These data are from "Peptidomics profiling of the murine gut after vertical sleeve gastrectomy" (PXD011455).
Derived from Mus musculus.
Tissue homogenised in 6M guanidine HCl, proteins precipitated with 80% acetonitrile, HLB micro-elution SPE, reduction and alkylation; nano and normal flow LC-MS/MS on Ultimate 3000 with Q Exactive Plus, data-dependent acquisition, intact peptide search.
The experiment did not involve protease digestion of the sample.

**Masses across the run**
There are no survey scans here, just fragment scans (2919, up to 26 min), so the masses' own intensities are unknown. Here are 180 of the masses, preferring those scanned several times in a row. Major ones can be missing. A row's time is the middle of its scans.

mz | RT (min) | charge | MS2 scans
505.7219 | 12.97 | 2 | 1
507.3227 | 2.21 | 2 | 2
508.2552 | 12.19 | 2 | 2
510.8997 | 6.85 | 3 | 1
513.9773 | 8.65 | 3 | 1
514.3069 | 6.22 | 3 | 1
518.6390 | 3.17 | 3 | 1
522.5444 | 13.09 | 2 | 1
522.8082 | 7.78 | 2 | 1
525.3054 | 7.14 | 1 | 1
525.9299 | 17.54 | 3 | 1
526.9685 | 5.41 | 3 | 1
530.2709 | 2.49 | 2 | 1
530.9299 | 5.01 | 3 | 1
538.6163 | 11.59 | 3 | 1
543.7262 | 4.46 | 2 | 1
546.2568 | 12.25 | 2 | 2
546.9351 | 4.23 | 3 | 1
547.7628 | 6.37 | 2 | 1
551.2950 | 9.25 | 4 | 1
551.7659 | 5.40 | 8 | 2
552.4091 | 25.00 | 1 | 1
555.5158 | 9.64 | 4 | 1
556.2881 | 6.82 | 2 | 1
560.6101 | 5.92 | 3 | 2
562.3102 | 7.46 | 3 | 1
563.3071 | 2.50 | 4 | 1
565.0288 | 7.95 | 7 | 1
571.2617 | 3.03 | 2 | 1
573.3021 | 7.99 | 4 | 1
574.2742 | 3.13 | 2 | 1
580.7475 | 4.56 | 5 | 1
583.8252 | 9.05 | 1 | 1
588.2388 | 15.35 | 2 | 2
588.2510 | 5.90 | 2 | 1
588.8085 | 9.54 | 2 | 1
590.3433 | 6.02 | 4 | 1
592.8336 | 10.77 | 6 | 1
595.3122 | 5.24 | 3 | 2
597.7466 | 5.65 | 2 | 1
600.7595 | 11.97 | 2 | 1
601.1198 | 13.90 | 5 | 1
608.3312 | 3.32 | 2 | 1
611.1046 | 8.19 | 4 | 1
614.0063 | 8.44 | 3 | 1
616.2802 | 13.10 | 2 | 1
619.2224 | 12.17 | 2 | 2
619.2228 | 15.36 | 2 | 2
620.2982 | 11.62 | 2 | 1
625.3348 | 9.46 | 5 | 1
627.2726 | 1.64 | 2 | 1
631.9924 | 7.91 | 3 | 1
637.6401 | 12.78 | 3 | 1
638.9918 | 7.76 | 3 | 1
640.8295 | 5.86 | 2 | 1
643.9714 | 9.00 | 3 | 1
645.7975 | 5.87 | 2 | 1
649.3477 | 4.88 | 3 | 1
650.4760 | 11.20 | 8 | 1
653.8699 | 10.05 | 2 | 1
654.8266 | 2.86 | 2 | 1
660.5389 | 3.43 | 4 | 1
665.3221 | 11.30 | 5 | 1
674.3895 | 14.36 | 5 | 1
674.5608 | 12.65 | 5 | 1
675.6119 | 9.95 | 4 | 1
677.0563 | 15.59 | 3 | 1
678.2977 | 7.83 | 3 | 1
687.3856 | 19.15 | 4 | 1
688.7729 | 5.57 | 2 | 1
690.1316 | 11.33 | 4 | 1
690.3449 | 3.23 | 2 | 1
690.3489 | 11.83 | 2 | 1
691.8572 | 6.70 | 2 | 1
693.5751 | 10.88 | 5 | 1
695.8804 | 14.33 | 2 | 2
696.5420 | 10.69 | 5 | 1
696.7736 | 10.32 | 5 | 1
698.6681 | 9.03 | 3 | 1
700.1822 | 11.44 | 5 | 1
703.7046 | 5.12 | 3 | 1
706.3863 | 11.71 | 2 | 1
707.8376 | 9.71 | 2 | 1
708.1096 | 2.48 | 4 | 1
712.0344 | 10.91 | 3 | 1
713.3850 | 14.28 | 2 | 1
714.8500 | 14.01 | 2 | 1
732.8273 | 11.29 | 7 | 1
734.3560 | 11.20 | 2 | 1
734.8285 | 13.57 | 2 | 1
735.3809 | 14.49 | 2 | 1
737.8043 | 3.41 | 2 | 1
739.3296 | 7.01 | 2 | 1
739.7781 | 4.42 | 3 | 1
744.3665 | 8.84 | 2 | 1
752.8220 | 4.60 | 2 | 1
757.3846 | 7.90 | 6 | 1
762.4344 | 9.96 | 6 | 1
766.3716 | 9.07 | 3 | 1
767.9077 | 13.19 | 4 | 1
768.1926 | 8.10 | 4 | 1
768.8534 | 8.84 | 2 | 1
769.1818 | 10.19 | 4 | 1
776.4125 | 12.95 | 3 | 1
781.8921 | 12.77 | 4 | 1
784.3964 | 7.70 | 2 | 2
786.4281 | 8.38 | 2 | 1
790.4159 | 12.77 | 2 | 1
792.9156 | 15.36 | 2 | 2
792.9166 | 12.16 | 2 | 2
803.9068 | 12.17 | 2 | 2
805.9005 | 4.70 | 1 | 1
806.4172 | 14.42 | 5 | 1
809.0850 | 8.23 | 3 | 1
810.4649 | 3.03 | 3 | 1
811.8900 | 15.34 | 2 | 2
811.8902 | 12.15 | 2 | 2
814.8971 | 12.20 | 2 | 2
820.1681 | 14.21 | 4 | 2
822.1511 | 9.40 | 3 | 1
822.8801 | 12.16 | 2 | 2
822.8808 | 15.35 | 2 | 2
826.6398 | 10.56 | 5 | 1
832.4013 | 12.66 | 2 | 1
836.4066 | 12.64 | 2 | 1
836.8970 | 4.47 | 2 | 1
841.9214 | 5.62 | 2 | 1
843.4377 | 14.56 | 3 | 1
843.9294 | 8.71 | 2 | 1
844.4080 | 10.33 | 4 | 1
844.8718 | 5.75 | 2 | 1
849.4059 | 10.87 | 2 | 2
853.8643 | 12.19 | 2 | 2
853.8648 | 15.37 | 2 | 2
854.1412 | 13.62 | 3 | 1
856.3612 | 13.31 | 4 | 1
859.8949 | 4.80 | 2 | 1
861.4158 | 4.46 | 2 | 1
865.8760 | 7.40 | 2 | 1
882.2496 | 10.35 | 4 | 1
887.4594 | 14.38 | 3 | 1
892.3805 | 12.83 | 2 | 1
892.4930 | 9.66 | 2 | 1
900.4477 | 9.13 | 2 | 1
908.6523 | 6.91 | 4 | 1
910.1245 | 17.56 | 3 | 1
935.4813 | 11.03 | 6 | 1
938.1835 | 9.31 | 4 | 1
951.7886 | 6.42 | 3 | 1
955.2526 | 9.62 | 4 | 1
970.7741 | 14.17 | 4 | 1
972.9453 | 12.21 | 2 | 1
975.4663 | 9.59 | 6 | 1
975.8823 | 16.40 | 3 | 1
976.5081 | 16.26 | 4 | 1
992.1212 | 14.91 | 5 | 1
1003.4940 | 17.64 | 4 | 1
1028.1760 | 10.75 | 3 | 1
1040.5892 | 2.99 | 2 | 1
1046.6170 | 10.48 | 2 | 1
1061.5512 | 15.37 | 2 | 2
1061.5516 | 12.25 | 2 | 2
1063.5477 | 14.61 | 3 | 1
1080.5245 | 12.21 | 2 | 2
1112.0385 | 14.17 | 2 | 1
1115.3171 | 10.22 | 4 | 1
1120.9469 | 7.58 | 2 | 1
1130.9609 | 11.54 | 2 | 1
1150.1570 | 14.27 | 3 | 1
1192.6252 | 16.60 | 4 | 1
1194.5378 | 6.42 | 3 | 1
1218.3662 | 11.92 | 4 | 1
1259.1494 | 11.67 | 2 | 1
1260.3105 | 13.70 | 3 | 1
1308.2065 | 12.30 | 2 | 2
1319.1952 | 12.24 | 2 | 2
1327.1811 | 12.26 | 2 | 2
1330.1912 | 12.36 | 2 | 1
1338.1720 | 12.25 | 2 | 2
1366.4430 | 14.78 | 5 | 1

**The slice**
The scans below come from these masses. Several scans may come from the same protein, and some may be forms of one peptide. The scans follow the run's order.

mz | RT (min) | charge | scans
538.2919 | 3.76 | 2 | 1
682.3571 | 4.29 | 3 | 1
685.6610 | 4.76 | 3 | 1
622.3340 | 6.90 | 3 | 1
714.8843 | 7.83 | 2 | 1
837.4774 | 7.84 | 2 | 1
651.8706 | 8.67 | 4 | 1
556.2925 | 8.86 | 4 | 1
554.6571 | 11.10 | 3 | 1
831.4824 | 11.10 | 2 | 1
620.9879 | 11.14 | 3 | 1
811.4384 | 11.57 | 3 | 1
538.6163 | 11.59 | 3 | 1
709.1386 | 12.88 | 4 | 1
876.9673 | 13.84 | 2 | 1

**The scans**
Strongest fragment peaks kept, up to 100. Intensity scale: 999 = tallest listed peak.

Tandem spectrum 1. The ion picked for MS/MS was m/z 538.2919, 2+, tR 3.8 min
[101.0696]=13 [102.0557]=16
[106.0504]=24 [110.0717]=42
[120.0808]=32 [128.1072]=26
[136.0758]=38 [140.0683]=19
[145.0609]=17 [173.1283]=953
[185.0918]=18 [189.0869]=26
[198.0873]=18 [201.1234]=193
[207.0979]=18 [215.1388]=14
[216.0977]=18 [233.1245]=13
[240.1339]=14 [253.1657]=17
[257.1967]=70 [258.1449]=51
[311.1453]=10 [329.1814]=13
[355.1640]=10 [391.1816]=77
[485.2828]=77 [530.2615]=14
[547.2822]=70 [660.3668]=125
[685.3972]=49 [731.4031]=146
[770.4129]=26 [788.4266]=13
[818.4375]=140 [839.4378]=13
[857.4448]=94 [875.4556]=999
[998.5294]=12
Fragment annotation:
- 875.4556: y9
- 173.1283: a2
- 201.1234: b2
- 731.4031: y7
- 818.4375: y8
- 660.3668: y6
- 857.4448: y9-H2O
- 391.1816: y4
- 547.2822: y5
- 258.1449: b3
- 685.3972: b7
- 189.0869: y2-H2O
- 106.0504: y1
- 207.0979: y2
- 216.0977: internal-GSA
- 198.0873: internal-GSA-H2O
- 185.0918: internal-PS
- 145.0609: internal-GS
- 240.1339: b3-H2O
- 530.2615: y5-NH3
- 329.1814: internal-LGSA
First choice: SLGSALRPSTS
Estimated probability: 99%
Other possibilities: none found
Source protein: Vimentin (Vim, P20152)

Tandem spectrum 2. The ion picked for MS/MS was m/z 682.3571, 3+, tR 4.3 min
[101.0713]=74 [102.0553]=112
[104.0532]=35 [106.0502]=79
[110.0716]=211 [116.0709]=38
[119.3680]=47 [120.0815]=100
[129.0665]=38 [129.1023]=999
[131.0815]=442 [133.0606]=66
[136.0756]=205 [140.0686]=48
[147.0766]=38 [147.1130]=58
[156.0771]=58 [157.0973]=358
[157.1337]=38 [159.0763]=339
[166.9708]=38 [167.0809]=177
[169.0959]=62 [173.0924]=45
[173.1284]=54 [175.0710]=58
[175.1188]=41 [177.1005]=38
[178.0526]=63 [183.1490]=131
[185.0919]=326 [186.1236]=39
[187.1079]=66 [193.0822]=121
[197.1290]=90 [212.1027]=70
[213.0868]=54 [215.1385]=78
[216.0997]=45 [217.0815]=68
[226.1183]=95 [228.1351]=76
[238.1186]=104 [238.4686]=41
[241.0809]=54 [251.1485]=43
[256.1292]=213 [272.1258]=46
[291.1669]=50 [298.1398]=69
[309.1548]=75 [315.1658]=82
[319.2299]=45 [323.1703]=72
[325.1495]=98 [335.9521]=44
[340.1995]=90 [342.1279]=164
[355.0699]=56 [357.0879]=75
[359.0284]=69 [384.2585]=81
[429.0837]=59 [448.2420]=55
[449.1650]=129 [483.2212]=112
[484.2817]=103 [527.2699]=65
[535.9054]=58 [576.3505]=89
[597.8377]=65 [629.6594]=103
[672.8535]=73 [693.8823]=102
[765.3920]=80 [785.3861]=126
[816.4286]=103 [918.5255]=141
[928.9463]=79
Fragment annotation:
- 131.0815: a2
- 159.0763: b2
- 256.1292: b3
- 918.5255: y10
- 193.0822: y2
- 483.2212: b6-H2O
- 102.0553: E immonium
- 238.1186: b3-H2O
- 816.4286: y17++
- 693.8823: y14++
- 325.1495: b4-H2O
- 340.1995: internal-PNK
- 384.2585: internal-KVGV
- 106.0502: y1
- 228.1351: a3
- 175.0710: y2-H2O
- 448.2420: y5
- 216.0997: internal-ASG
First choice: SAPSASGTPNKETAGLKVGVSS
Estimated probability: 90%
Other possibilities: none found
Source protein: Caldesmon 1 (Cald1, E9QA15)

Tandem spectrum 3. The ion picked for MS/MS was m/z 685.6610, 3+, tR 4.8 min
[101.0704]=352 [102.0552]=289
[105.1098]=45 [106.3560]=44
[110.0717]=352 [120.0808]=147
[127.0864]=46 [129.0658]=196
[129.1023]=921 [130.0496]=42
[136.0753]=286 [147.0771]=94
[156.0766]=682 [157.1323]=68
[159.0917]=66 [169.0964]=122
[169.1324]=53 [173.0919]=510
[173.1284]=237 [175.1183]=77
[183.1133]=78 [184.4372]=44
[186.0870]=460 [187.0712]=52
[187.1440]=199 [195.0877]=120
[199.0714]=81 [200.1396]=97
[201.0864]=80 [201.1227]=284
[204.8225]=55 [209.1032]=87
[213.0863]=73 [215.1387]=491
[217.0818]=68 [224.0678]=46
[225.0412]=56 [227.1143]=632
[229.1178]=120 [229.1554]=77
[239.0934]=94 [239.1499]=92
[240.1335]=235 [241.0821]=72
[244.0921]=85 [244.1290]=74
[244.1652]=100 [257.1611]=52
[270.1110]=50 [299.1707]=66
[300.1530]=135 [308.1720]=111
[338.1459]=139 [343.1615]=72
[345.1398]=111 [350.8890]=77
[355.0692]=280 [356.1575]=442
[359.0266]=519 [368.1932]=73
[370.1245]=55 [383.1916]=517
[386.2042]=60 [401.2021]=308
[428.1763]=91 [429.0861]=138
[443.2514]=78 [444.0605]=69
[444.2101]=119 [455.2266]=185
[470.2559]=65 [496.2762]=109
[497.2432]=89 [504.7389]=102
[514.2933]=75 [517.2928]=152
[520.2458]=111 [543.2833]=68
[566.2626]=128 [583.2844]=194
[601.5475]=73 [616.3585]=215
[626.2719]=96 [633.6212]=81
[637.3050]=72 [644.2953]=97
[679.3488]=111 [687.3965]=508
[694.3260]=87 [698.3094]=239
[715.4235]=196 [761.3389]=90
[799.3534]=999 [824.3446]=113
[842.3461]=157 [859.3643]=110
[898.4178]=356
Fragment annotation:
- 799.3534: y7
- 156.0766: y1
- 227.1143: y2
- 356.1575: y3
- 898.4178: y8
- 110.0717: H immonium
- 101.0704: a1
- 102.0552: E immonium
- 698.3094: y6
- 240.1335: b2-NH3
- 583.2844: y5
- 455.2266: y4
- 842.3461: b7-NH3
- 120.0808: b2-H2O++
- 338.1459: y3-H2O
- 300.1530: internal-VEA
- 566.2626: y5-NH3
- 444.2101: internal-QVTD
- 345.1398: internal-TDQ
- 504.7389: y9-H2O++
- 626.2719: b5-NH3
- 239.1499: b2-H2O
- 497.2432: b4-NH3
- 209.1032: y2-H2O
- 368.1932: b3-NH3
- 343.1615: internal-DQV
- 299.1707: internal-LGQ
- 386.2042: internal-KQE
- 257.1611: b2
First choice: QKQEEESLGQVTDQVEAH
Estimated probability: 99%
Other possibilities: none found
Source protein: Caldesmon 1 (Cald1, E9QA15)

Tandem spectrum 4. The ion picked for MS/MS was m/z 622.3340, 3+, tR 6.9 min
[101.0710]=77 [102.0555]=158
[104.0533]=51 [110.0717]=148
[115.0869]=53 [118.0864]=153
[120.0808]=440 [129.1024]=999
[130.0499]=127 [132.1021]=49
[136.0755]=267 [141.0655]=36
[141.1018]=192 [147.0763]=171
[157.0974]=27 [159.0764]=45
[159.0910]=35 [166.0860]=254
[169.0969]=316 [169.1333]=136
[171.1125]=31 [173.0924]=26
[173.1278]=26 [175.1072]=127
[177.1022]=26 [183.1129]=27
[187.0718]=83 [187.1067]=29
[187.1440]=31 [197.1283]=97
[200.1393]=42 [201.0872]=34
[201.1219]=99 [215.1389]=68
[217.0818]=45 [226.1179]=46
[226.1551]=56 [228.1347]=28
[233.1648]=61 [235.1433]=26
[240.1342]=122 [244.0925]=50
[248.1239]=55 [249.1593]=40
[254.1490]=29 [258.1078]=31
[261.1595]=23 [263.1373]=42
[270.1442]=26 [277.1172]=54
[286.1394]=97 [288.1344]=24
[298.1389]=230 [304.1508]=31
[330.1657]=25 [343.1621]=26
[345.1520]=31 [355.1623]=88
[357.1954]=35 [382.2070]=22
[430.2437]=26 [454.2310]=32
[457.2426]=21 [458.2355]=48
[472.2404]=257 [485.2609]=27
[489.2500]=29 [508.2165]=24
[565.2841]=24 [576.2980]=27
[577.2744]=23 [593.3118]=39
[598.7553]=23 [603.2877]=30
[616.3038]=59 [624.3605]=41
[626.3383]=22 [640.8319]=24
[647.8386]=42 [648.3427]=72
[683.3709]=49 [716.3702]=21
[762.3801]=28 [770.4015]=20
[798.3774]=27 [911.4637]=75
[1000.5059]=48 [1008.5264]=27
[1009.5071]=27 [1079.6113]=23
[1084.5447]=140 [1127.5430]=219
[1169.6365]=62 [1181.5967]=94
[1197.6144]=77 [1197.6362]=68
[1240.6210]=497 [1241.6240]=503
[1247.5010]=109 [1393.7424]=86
Fragment annotation:
- 472.2404: y5
- 102.0555: E immonium
- 118.0864: y1
- 1084.5447: b11
- 175.1072: y2
- 286.1394: y3-H2O
- 1393.7424: b14
- 1197.6362: b12
- 1169.6365: a12
- 104.0533: M immonium
- 159.0764: b2
- 647.8386: b13++
- 141.0655: b2-H2O
- 454.2310: y5-H2O
- 304.1508: y3
- 157.0974: y2-H2O
- 485.2609: b10++
- 270.1442: b3-NH3
- 626.3383: b6-NH3
First choice: ASKPMKPAASDLPVPAEGV
Estimated probability: 90%
Other possibilities: none found
Source protein: Caldesmon 1 (Cald1, E9QA15)

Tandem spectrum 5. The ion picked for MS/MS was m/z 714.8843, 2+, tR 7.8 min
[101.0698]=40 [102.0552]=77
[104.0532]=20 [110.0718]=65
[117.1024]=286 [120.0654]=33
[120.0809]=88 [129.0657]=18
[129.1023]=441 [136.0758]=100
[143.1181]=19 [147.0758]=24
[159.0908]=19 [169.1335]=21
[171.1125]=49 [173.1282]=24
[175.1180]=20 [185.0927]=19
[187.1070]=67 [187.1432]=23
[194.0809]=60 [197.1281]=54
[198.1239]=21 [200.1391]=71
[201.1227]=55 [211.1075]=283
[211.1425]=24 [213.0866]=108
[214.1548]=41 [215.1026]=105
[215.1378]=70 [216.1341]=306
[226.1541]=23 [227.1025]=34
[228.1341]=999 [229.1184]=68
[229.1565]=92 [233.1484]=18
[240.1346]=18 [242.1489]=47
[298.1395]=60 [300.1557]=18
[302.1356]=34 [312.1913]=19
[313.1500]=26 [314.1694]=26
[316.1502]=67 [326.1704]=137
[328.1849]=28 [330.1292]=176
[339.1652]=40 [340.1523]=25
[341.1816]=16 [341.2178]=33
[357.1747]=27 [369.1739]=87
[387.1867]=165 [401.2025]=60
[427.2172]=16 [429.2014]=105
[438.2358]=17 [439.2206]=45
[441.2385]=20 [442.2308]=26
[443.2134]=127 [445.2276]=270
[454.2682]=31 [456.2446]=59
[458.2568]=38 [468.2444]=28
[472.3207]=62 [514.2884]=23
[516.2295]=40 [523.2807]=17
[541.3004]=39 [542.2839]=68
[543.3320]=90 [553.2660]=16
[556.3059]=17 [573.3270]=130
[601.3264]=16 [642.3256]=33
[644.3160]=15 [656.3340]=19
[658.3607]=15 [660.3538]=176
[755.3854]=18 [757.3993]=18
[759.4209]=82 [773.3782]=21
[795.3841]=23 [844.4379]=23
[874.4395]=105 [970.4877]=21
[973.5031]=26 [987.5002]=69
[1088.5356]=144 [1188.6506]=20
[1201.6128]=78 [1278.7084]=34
Fragment annotation:
- 228.1341: b2
- 211.1075: b2-NH3
- 445.2276: y4
- 660.3538: y6
- 330.1292: internal-DVD
- 1088.5356: y10
- 326.1704: internal-PDL
- 573.3270: y5
- 443.2134: internal-IDVD
- 874.4395: y8
- 759.4209: y7
- 1201.6128: y11
- 102.0552: y1-H2O
- 200.1391: a2
- 215.1378: y2-H2O
- 401.2025: internal-VDVS
- 456.2446: b4
- 439.2206: b4-NH3
- 101.0698: Q immonium
- 541.3004: b10++
- 302.1356: internal-DVS
- 120.0654: y1
- 341.2178: b3
- 328.1849: internal-IDV
- 357.1747: internal-QID
- 973.5031: y9
- 314.1694: internal-VDV
- 656.3340: y12-H2O++
- 233.1484: y2
- 556.3059: y5-NH3
- 438.2358: b4-H2O
- 341.1816: internal-KPD
- 427.2172: y4-H2O
- 601.3264: y11++
First choice: VQIDVDVSKPDLT
Estimated probability: 99%
Other possibilities: none found
Source protein: Vimentin (Vim, P20152)

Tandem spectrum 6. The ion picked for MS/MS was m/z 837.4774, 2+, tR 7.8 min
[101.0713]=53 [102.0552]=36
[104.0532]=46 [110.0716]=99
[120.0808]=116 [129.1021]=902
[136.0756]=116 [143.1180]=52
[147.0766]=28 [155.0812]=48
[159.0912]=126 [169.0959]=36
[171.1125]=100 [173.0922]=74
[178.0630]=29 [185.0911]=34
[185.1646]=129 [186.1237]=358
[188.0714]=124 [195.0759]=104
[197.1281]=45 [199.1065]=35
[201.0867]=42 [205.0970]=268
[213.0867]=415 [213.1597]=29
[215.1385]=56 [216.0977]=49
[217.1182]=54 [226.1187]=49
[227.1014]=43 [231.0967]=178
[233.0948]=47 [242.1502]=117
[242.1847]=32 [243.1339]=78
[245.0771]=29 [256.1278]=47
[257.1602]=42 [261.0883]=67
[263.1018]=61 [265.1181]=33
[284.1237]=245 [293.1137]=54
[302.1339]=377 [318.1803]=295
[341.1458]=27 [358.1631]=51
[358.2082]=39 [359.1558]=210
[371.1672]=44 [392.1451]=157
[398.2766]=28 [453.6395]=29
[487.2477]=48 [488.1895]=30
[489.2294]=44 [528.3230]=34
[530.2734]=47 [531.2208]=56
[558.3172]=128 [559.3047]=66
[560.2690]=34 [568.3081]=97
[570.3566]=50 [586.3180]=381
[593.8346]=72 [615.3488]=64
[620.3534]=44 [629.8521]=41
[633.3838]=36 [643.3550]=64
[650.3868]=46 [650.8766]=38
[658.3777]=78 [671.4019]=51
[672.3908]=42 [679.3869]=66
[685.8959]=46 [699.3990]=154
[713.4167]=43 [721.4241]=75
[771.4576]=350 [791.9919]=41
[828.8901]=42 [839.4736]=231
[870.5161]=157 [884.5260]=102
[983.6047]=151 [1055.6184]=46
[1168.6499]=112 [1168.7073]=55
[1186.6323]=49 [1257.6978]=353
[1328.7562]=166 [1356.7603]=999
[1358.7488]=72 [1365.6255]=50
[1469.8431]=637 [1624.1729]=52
Fragment annotation:
- 1356.7603: b13
- 1469.8431: b14
- 213.0867: b2-H2O
- 586.3180: b6
- 302.1339: b3
- 186.1237: internal-GK
- 1257.6978: b12
- 318.1803: y2
- 205.0970: y1
- 284.1237: b3-H2O
- 359.1558: b4
- 231.0967: b2
- 699.3990: b7
- 185.1646: internal-VI-CO
- 558.3172: b10++
- 159.0912: W immonium
- 242.1502: internal-AAV
- 1168.6499: b11-H2O
- 171.1125: internal-AV
- 568.3081: b6-H2O
- 173.0922: internal-TA
- 593.8346: b11++
- 143.1180: internal-AV-CO
- 671.4019: a7
- 155.0812: internal-TA-H2O
- 487.2477: b5
- 620.3534: b12-H2O++
- 257.1602: internal-AGK
- 358.2082: internal-TAGK
- 102.0552: a1
- 242.1847: internal-IK
- 213.1597: internal-VI
- 398.2766: internal-GKVI
- 341.1458: b4-H2O
First choice: (+42.01)-STAGKVIKC(+57.02)KAAVLW
Estimated probability: 99%
Other possibilities: none found
Source protein: Alcohol dehydrogenase 1 (Adh1, P00329)

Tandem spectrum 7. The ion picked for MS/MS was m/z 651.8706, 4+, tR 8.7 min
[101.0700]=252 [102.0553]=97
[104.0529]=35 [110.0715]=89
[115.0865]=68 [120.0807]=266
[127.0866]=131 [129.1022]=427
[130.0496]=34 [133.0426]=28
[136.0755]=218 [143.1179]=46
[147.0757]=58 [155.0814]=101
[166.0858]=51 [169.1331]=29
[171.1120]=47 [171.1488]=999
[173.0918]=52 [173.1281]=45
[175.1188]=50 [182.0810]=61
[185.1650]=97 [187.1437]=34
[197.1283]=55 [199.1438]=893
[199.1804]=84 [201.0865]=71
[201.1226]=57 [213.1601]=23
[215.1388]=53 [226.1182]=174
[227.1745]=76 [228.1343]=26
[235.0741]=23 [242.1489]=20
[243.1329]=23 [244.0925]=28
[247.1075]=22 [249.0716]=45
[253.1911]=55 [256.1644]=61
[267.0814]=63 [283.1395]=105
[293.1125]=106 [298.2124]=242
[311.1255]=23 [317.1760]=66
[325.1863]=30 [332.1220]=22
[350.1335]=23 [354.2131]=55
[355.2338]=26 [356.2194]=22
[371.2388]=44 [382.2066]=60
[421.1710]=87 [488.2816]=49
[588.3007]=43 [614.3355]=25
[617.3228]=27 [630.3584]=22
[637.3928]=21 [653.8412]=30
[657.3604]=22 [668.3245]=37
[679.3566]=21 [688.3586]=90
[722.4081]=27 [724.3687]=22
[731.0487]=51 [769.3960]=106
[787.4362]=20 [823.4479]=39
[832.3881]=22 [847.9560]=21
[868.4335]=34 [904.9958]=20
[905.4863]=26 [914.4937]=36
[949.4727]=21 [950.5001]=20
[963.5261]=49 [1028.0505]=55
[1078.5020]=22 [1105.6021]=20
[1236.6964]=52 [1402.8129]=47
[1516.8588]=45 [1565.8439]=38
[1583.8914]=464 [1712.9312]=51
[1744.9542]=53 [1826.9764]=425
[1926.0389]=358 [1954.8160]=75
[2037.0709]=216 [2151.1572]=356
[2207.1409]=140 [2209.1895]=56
Fragment annotation:
- 171.1488: a2
- 199.1438: b2
- 1583.8914: y14
- 1826.9764: y16
- 1926.0389: y17
- 2151.1572: y19
- 101.0700: Q immonium
- 298.2124: b3
- 136.0755: Y immonium
- 2037.0709: y18-NH3
- 226.1182: internal-PQ
- 127.0866: internal-GP-CO
- 293.1125: y2-H2O
- 283.1395: internal-GPQ
- 155.0814: internal-GP
- 102.0553: E immonium
- 185.1650: internal-VL-CO
- 110.0715: H immonium
- 201.0865: internal-AE
- 256.1644: internal-VVG
- 182.0810: y1
- 382.2066: internal-VGPQ
- 201.1226: internal-VT
- 1236.6964: y11
- 173.0918: internal-TA
- 1712.9312: y15
- 963.5261: y17++
- 173.1281: internal-VT-CO
- 668.3245: y6
- 868.4335: y8
- 325.1863: internal-PQV
- 244.0925: internal-NE
- 905.4863: y16-NH3++
- 355.2338: internal-VVVG
- 228.1343: internal-QV
- 311.1255: y2
- 213.1601: internal-VL
First choice: VVVVGPQVNEPHIRVLVTGKTAEY
Estimated probability: 99%
Other possibilities: none found
Source protein: Collagen alpha-1(VI) chain (Col6a1, Q04857)

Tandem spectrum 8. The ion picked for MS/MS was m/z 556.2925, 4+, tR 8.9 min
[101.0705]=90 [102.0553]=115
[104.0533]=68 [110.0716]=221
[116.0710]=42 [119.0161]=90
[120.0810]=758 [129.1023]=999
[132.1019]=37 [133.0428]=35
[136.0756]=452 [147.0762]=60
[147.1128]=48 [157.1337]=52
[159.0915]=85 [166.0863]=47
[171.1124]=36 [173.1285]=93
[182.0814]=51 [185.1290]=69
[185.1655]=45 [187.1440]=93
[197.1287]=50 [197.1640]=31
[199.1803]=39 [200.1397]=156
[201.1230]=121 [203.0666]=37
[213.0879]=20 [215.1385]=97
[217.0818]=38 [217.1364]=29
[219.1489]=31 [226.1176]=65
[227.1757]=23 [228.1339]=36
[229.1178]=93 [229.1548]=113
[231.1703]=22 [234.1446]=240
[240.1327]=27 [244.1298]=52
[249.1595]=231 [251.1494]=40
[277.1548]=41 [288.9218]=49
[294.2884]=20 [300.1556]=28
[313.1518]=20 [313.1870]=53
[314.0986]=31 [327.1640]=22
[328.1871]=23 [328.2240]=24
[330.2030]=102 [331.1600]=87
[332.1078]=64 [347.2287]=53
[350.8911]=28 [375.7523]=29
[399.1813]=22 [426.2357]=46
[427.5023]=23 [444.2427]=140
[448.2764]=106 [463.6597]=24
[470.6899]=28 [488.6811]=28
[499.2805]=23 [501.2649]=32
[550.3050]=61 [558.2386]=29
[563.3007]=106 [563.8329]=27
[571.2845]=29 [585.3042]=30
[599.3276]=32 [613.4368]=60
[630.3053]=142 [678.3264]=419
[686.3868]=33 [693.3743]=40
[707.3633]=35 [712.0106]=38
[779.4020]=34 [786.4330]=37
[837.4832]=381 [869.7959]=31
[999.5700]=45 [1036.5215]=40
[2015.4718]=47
Fragment annotation:
- 129.1023: y1-H2O
- 678.3264: y6
- 234.1446: y2
- 630.3053: b6
- 444.2427: b4
- 102.0553: E immonium
- 563.3007: y5
- 448.2764: y4
- 330.2030: y3-NH3
- 331.1600: b3
- 332.1078: internal-DDT
- 347.2287: y3
- 147.1128: y1
- 166.0863: b3++
- 426.2357: b4-H2O
- 1036.5215: y10
- 203.0666: b2
- 707.3633: b14-H2O++
- 501.2649: b5
- 314.0986: internal-DDT-H2O
- 585.3042: b11-NH3++
- 300.1556: internal-LGE
- 313.1518: b3-H2O
First choice: SDKLGELSDKIGSTIDDTISK
Estimated probability: 99%
Other possibilities: none found
Source protein: Clathrin interactor 1 (Clint1, Q99KN9)

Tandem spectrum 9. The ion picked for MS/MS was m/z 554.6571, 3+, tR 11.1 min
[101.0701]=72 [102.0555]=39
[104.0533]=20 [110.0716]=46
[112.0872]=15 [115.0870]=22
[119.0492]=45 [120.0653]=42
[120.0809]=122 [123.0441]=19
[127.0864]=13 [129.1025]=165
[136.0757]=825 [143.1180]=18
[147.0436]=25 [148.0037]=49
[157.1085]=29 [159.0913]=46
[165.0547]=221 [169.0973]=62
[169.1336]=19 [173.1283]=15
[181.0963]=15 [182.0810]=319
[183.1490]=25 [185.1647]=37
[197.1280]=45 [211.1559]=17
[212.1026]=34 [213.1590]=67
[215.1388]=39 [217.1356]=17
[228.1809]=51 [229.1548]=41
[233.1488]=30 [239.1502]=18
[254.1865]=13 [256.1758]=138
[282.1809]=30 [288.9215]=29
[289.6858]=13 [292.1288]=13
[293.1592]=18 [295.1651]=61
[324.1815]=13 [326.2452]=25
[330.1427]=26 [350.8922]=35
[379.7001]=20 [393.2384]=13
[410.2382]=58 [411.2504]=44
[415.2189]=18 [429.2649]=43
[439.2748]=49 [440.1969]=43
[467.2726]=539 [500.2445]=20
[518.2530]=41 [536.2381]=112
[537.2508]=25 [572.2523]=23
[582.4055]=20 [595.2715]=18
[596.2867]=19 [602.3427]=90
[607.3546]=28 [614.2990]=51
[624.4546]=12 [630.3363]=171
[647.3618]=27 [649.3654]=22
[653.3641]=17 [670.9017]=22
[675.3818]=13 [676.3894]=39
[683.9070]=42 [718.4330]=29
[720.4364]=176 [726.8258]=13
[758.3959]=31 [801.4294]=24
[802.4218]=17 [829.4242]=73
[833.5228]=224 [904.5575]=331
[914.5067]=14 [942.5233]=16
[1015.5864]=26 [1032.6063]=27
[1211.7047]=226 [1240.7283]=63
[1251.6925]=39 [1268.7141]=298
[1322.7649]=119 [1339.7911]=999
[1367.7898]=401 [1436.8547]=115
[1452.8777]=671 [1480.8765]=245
Fragment annotation:
- 1339.7911: a12
- 136.0757: Y immonium
- 1452.8777: a13
- 467.2726: b4
- 1367.7898: b12
- 904.5575: y8
- 182.0810: y1
- 1268.7141: b11
- 1480.8765: b13
- 1211.7047: b10
- 833.5228: y7
- 720.4364: y6
- 630.3363: b5
- 256.1758: b2
- 120.0809: b2-NH3++
- 602.3427: a5
- 829.4242: b7
- 101.0701: Q immonium
- 213.1590: internal-VL
- 1240.7283: a11
- 295.1651: y2
- 228.1809: a2
- 439.2748: a4
- 197.1280: internal-VP
- 1251.6925: b11-NH3
- 185.1647: internal-VL-CO
- 212.1026: internal-PN
- 758.3959: b6
- 607.3546: y5
- 1032.6063: y9
- 1015.5864: y9-NH3
- 379.7001: b6++
- 169.1336: internal-VP-CO
- 239.1502: b2-NH3
- 415.2189: b7++
- 942.5233: b8
- 112.0872: R-NH3 immonium
- 292.1288: internal-YQ
- 675.3818: b12-H2O++
First choice: RVPNYQALLRGVLY
Estimated probability: 99%
Other possibilities: none found
Source protein: Collagen alpha-1(VI) chain (Col6a1, Q04857)

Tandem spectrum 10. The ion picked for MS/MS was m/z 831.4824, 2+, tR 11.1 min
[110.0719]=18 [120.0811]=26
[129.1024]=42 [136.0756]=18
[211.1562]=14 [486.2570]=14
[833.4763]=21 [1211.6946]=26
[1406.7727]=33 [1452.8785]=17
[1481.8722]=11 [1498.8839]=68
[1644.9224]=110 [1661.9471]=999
Fragment annotation:
- 1661.9471: precursor
- 1406.7727: y12
- 1211.6946: b10
- 136.0756: Y immonium
First choice: RVPNYQALLRGVLY
Estimated probability: 60%
Other possibilities: none found
Source protein: Collagen alpha-1(VI) chain (Col6a1, Q04857), if the peptide is right

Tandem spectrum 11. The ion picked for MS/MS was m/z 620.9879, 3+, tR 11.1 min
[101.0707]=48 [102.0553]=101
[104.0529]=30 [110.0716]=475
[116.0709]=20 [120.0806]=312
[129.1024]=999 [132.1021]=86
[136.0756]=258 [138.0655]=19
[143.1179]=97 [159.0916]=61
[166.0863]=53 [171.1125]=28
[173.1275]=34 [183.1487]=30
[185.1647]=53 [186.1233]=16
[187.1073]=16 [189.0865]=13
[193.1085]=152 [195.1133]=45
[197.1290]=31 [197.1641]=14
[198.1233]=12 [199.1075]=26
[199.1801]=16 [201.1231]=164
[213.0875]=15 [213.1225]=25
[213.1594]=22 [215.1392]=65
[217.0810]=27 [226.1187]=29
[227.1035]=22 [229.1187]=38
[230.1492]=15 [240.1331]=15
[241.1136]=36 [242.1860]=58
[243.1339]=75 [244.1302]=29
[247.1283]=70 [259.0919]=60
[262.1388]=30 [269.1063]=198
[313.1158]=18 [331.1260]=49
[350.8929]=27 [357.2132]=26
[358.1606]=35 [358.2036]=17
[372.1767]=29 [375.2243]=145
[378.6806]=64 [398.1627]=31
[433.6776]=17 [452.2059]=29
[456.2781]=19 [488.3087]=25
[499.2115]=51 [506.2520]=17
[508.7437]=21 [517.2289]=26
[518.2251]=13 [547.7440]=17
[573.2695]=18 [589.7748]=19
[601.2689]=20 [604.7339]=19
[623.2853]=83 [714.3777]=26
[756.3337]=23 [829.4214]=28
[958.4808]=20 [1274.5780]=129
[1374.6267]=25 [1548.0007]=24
Fragment annotation:
- 110.0716: H immonium
- 120.0806: F immonium
- 269.1063: b2
- 375.2243: y3
- 1274.5780: b10
- 102.0553: E immonium
- 132.1021: y1
- 247.1283: y2
- 378.6806: b6-H2O++
- 499.2115: b4-H2O
- 229.1187: y2-H2O
- 241.1136: a2
- 358.1606: internal-EEV
- 398.1627: b3-H2O
- 104.0529: M immonium
- 452.2059: b7++
- 372.1767: internal-EEL
- 357.2132: y3-H2O
- 517.2289: b4
- 488.3087: y4
- 508.7437: b8++
- 573.2695: b9++
First choice: HMFTKEELEEVIKDI
Estimated probability: 99%
Other possibilities: none found
Source protein: Proteasome subunit alpha type-5 (Psma5, Q9Z2U1)

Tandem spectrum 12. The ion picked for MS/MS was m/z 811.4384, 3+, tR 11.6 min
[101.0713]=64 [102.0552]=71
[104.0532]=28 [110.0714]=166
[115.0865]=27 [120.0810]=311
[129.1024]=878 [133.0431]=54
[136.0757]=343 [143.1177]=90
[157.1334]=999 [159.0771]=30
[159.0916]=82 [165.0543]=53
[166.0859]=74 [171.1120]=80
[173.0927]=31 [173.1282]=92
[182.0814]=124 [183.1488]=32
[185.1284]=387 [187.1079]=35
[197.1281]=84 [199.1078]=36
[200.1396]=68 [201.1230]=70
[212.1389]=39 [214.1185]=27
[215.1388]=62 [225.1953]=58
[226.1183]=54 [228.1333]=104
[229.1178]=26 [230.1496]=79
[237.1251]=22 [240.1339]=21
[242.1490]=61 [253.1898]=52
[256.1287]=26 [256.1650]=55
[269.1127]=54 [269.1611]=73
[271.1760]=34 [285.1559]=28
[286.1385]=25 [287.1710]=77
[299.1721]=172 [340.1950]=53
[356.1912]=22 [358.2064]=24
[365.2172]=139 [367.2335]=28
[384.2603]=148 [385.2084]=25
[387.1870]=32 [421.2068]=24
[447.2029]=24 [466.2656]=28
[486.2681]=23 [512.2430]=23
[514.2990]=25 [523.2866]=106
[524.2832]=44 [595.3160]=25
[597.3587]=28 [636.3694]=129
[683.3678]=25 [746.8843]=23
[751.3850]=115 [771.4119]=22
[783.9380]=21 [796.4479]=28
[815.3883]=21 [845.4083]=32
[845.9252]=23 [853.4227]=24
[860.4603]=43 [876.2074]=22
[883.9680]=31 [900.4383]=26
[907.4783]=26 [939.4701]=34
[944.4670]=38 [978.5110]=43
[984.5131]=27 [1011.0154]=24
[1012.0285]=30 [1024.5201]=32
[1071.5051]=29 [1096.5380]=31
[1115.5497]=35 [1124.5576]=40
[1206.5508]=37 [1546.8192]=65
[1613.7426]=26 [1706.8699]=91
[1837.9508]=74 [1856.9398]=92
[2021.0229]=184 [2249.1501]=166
Fragment annotation:
- 157.1334: a2
- 185.1284: b2
- 120.0810: F immonium
- 2021.0229: y19
- 299.1721: b4
- 365.2172: y3
- 636.3694: y6
- 751.3850: y7
- 523.2866: y5
- 228.1333: internal-LGG
- 1706.8699: y15
- 287.1710: internal-GTK
- 166.0859: y1
- 269.1611: internal-GTK-H2O
- 102.0552: E immonium
- 1546.8192: y14
- 242.1490: b3
- 133.0431: C(cam) immonium
- 340.1950: internal-PNK
- 271.1760: a4
- 387.1870: internal-DLGT
- 466.2656: y4
- 285.1559: internal-GGLG
- 683.3678: internal-PNKETL
- 286.1385: internal-DLG
- 595.3160: b8-H2O
- 1011.0154: y19++
- 358.2064: internal-GTKA
- 237.1251: y2
First choice: ALGGLGSGIC(+57.02)PNKETLIDLGTKAF
Estimated probability: 99%
Other possibilities: none found
Source protein: Carbamoyl-phosphate synthase [ammonia], mitochondrial (Cps1, Q8C196)

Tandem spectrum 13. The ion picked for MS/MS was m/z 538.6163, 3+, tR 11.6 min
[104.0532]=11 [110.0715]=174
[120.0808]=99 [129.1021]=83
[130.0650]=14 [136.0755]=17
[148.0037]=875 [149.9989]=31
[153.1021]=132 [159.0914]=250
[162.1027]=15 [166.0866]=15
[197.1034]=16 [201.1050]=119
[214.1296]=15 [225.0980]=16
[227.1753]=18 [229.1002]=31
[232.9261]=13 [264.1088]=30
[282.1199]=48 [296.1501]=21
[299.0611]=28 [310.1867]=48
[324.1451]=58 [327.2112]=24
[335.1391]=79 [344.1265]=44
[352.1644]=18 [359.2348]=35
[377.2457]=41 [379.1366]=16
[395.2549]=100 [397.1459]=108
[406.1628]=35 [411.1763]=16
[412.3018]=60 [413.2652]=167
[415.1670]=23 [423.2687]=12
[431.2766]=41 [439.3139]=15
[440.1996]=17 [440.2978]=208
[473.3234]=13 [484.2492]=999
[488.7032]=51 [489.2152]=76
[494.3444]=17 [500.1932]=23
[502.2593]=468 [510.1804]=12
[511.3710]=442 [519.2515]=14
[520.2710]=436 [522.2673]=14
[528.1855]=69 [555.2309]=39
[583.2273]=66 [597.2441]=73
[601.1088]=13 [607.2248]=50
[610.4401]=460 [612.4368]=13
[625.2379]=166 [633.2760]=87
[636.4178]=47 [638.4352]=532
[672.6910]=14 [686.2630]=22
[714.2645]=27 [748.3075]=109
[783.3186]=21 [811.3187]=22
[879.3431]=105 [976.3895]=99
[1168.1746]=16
Fragment annotation:
- 638.4352: b6
- 610.4401: a6
- 159.0914: W immonium
- 440.2978: b4
- 110.0715: H immonium
- 625.2379: internal-PMDGSH
- 748.3075: y6
- 397.1459: internal-DGSH
- 879.3431: y7
- 976.3895: y8
- 120.0808: F immonium
- 633.2760: y5
- 489.2152: y3
- 412.3018: a4
- 488.7032: y8++
- 282.1199: internal-GSH
- 310.1867: b3-NH3
- 344.1265: internal-PMD
- 264.1088: internal-GSH-H2O
- 327.2112: b3
- 352.1644: y2
- 411.1763: internal-SHW
- 197.1034: b2-NH3
- 166.0866: y1
- 214.1296: b2
- 423.2687: b4-NH3
- 104.0532: M immonium
First choice: GRLLVVPMDGSHWF
Estimated probability: 99%
Other possibilities: none found
Source protein: UDP-glucuronosyltransferase 1A7 (Ugt1a7, Q6ZQM8) (or a close relative)

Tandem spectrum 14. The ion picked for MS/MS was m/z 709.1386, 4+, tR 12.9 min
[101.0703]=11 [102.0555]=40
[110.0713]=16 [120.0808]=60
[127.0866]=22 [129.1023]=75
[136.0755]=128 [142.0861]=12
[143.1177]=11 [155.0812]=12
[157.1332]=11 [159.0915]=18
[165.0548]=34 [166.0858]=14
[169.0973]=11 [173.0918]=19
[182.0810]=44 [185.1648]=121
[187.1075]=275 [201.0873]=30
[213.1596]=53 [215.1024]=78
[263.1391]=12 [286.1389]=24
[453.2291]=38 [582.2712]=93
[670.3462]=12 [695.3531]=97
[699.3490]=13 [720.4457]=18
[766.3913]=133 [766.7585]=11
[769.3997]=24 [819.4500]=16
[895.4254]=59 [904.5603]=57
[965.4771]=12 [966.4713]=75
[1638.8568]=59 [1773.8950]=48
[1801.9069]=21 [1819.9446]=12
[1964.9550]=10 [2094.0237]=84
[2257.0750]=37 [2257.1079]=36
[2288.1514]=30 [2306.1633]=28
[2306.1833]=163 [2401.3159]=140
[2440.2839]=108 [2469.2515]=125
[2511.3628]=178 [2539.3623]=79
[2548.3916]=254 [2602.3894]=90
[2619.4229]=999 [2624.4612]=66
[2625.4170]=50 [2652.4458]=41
Compared with scan 9, this peptide measures about 1171.58 Da heavier. The peaks in common include that scan's y1, y6 and y8. Shifted by that mass: that scan's b4 to 1638.8568 (b14 here), b5 to 1801.9069 (b15 here), b11 to 2440.2839 (b21 here), b12 to 2539.3623 (b22 here), b13 to 2652.4458 (b23 here).
Fragment annotation:
- 2619.4229: y22
- 187.1075: a2
- 2548.3916: y21
- 2511.3628: a22
- 2401.3159: y20
- 136.0755: Y immonium
- 185.1648: internal-VL-CO
- 2440.2839: b21
- 2602.3894: y22-NH3
- 2539.3623: b22
- 215.1024: b2
- 2624.4612: a23
- 120.0808: F immonium
- 1638.8568: b14
- 904.5603: y8
- 213.1596: internal-VL
- 182.0810: y1
- 2652.4458: b23
- 102.0555: E immonium
- 286.1389: b3
- 1801.9069: b15
- 720.4457: y6
- 110.0713: H immonium
- 101.0703: Q immonium
First choice: DVAFGERHLFRVPNYQALLRGVLY
Estimated probability: 90%
Other possibilities: none found
Source protein: Collagen alpha-1(VI) chain (Col6a1, Q04857)

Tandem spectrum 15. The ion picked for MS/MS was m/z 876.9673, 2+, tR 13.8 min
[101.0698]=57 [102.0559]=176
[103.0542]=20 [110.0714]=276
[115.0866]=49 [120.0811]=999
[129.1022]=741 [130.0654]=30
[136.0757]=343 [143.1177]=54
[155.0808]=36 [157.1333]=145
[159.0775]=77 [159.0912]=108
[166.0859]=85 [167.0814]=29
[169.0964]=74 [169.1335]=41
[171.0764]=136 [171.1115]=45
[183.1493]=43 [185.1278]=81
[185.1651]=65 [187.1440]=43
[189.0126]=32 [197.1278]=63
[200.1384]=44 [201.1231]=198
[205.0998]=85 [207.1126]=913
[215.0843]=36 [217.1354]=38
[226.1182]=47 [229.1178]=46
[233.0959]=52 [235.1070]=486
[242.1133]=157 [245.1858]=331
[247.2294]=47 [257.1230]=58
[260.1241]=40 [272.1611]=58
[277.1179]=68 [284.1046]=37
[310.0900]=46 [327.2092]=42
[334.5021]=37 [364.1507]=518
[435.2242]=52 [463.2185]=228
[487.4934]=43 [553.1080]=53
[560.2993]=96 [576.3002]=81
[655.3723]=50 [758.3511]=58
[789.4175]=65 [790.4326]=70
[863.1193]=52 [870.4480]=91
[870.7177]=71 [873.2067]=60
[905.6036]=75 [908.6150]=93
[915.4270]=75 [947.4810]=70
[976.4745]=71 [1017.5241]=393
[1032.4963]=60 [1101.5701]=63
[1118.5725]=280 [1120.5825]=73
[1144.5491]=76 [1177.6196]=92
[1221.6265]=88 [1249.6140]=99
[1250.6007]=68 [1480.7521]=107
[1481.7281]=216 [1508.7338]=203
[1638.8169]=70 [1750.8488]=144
Fragment annotation:
- 120.0811: F immonium
- 207.1126: a2
- 364.1507: b3
- 235.1070: b2
- 1017.5241: b9
- 245.1858: y2
- 1118.5725: b10
- 463.2185: b4
- 1508.7338: b14
- 201.1231: internal-EV-CO
- 102.0559: E immonium
- 242.1133: internal-TSA-H2O
- 157.1333: internal-AL-CO
- 1249.6140: b11
- 1177.6196: y11
- 1221.6265: a11
- 205.0998: internal-TM-CO
- 185.1278: internal-AL
- 576.3002: b5
- 159.0775: internal-SA
- 1120.5825: y10
- 277.1179: internal-FE
- 789.4175: b7
- 1101.5701: b10-NH3
- 272.1611: internal-SAL
- 143.1177: internal-IG-CO
- 233.0959: internal-TM
- 435.2242: a4
- 229.1178: internal-EV
- 171.1115: internal-IG
- 260.1241: internal-TSA
- 215.0843: internal-TM-H2O
First choice: SFEVIGRLDTMTSALL
Estimated probability: 99%
Other possibilities: none found
Source protein: Alcohol dehydrogenase 1 (Adh1, P00329)

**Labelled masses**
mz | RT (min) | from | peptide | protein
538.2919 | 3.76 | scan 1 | SLGSALRPSTS | Vim
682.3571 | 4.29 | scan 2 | SAPSASGTPNKETAGLKVGVSS | Cald1
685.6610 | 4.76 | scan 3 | QKQEEESLGQVTDQVEAH | Cald1
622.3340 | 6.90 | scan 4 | ASKPMKPAASDLPVPAEGV | Cald1
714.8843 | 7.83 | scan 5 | VQIDVDVSKPDLT | Vim
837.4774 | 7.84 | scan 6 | (+42.01)-STAGKVIKC(+57.02)KAAVLW | Adh1
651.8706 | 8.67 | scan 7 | VVVVGPQVNEPHIRVLVTGKTAEY | Col6a1
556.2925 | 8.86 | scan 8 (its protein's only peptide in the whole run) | SDKLGELSDKIGSTIDDTISK | Clint1 (rests on one peptide)
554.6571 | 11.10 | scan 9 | RVPNYQALLRGVLY | Col6a1
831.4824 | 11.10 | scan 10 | RVPNYQALLRGVLY (uncertain) | Col6a1, if the peptide is right
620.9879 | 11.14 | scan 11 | HMFTKEELEEVIKDI | Psma5
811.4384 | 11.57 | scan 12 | ALGGLGSGIC(+57.02)PNKETLIDLGTKAF | Cps1
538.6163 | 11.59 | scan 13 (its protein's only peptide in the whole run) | GRLLVVPMDGSHWF | Ugt1a7 (or a close relative) (rests on one peptide)
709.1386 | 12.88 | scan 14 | DVAFGERHLFRVPNYQALLRGVLY | Col6a1
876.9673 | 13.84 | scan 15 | SFEVIGRLDTMTSALL | Adh1

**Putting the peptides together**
- Scans 1 and 5: 2 peptides of Vimentin (Vim, P20152). These scans cover residues 39-49 and 254-266 of its 466 residues.
- Scans 2, 3 and 4: 3 peptides of Caldesmon 1 (Cald1, E9QA15). These scans cover residues 52-69, 666-684 and 698-719 of its 768 residues.
- Scans 6 and 15: 2 peptides of Alcohol dehydrogenase 1 (Adh1, P00329). These scans cover residues 2-16 and 266-281 of its 375 residues.
- Scans 7, 9 and 14: 3 peptides of Collagen alpha-1(VI) chain (Col6a1, Q04857). These scans cover residues 968-1015 of its 1025 residues. Scan 10 may belong here too.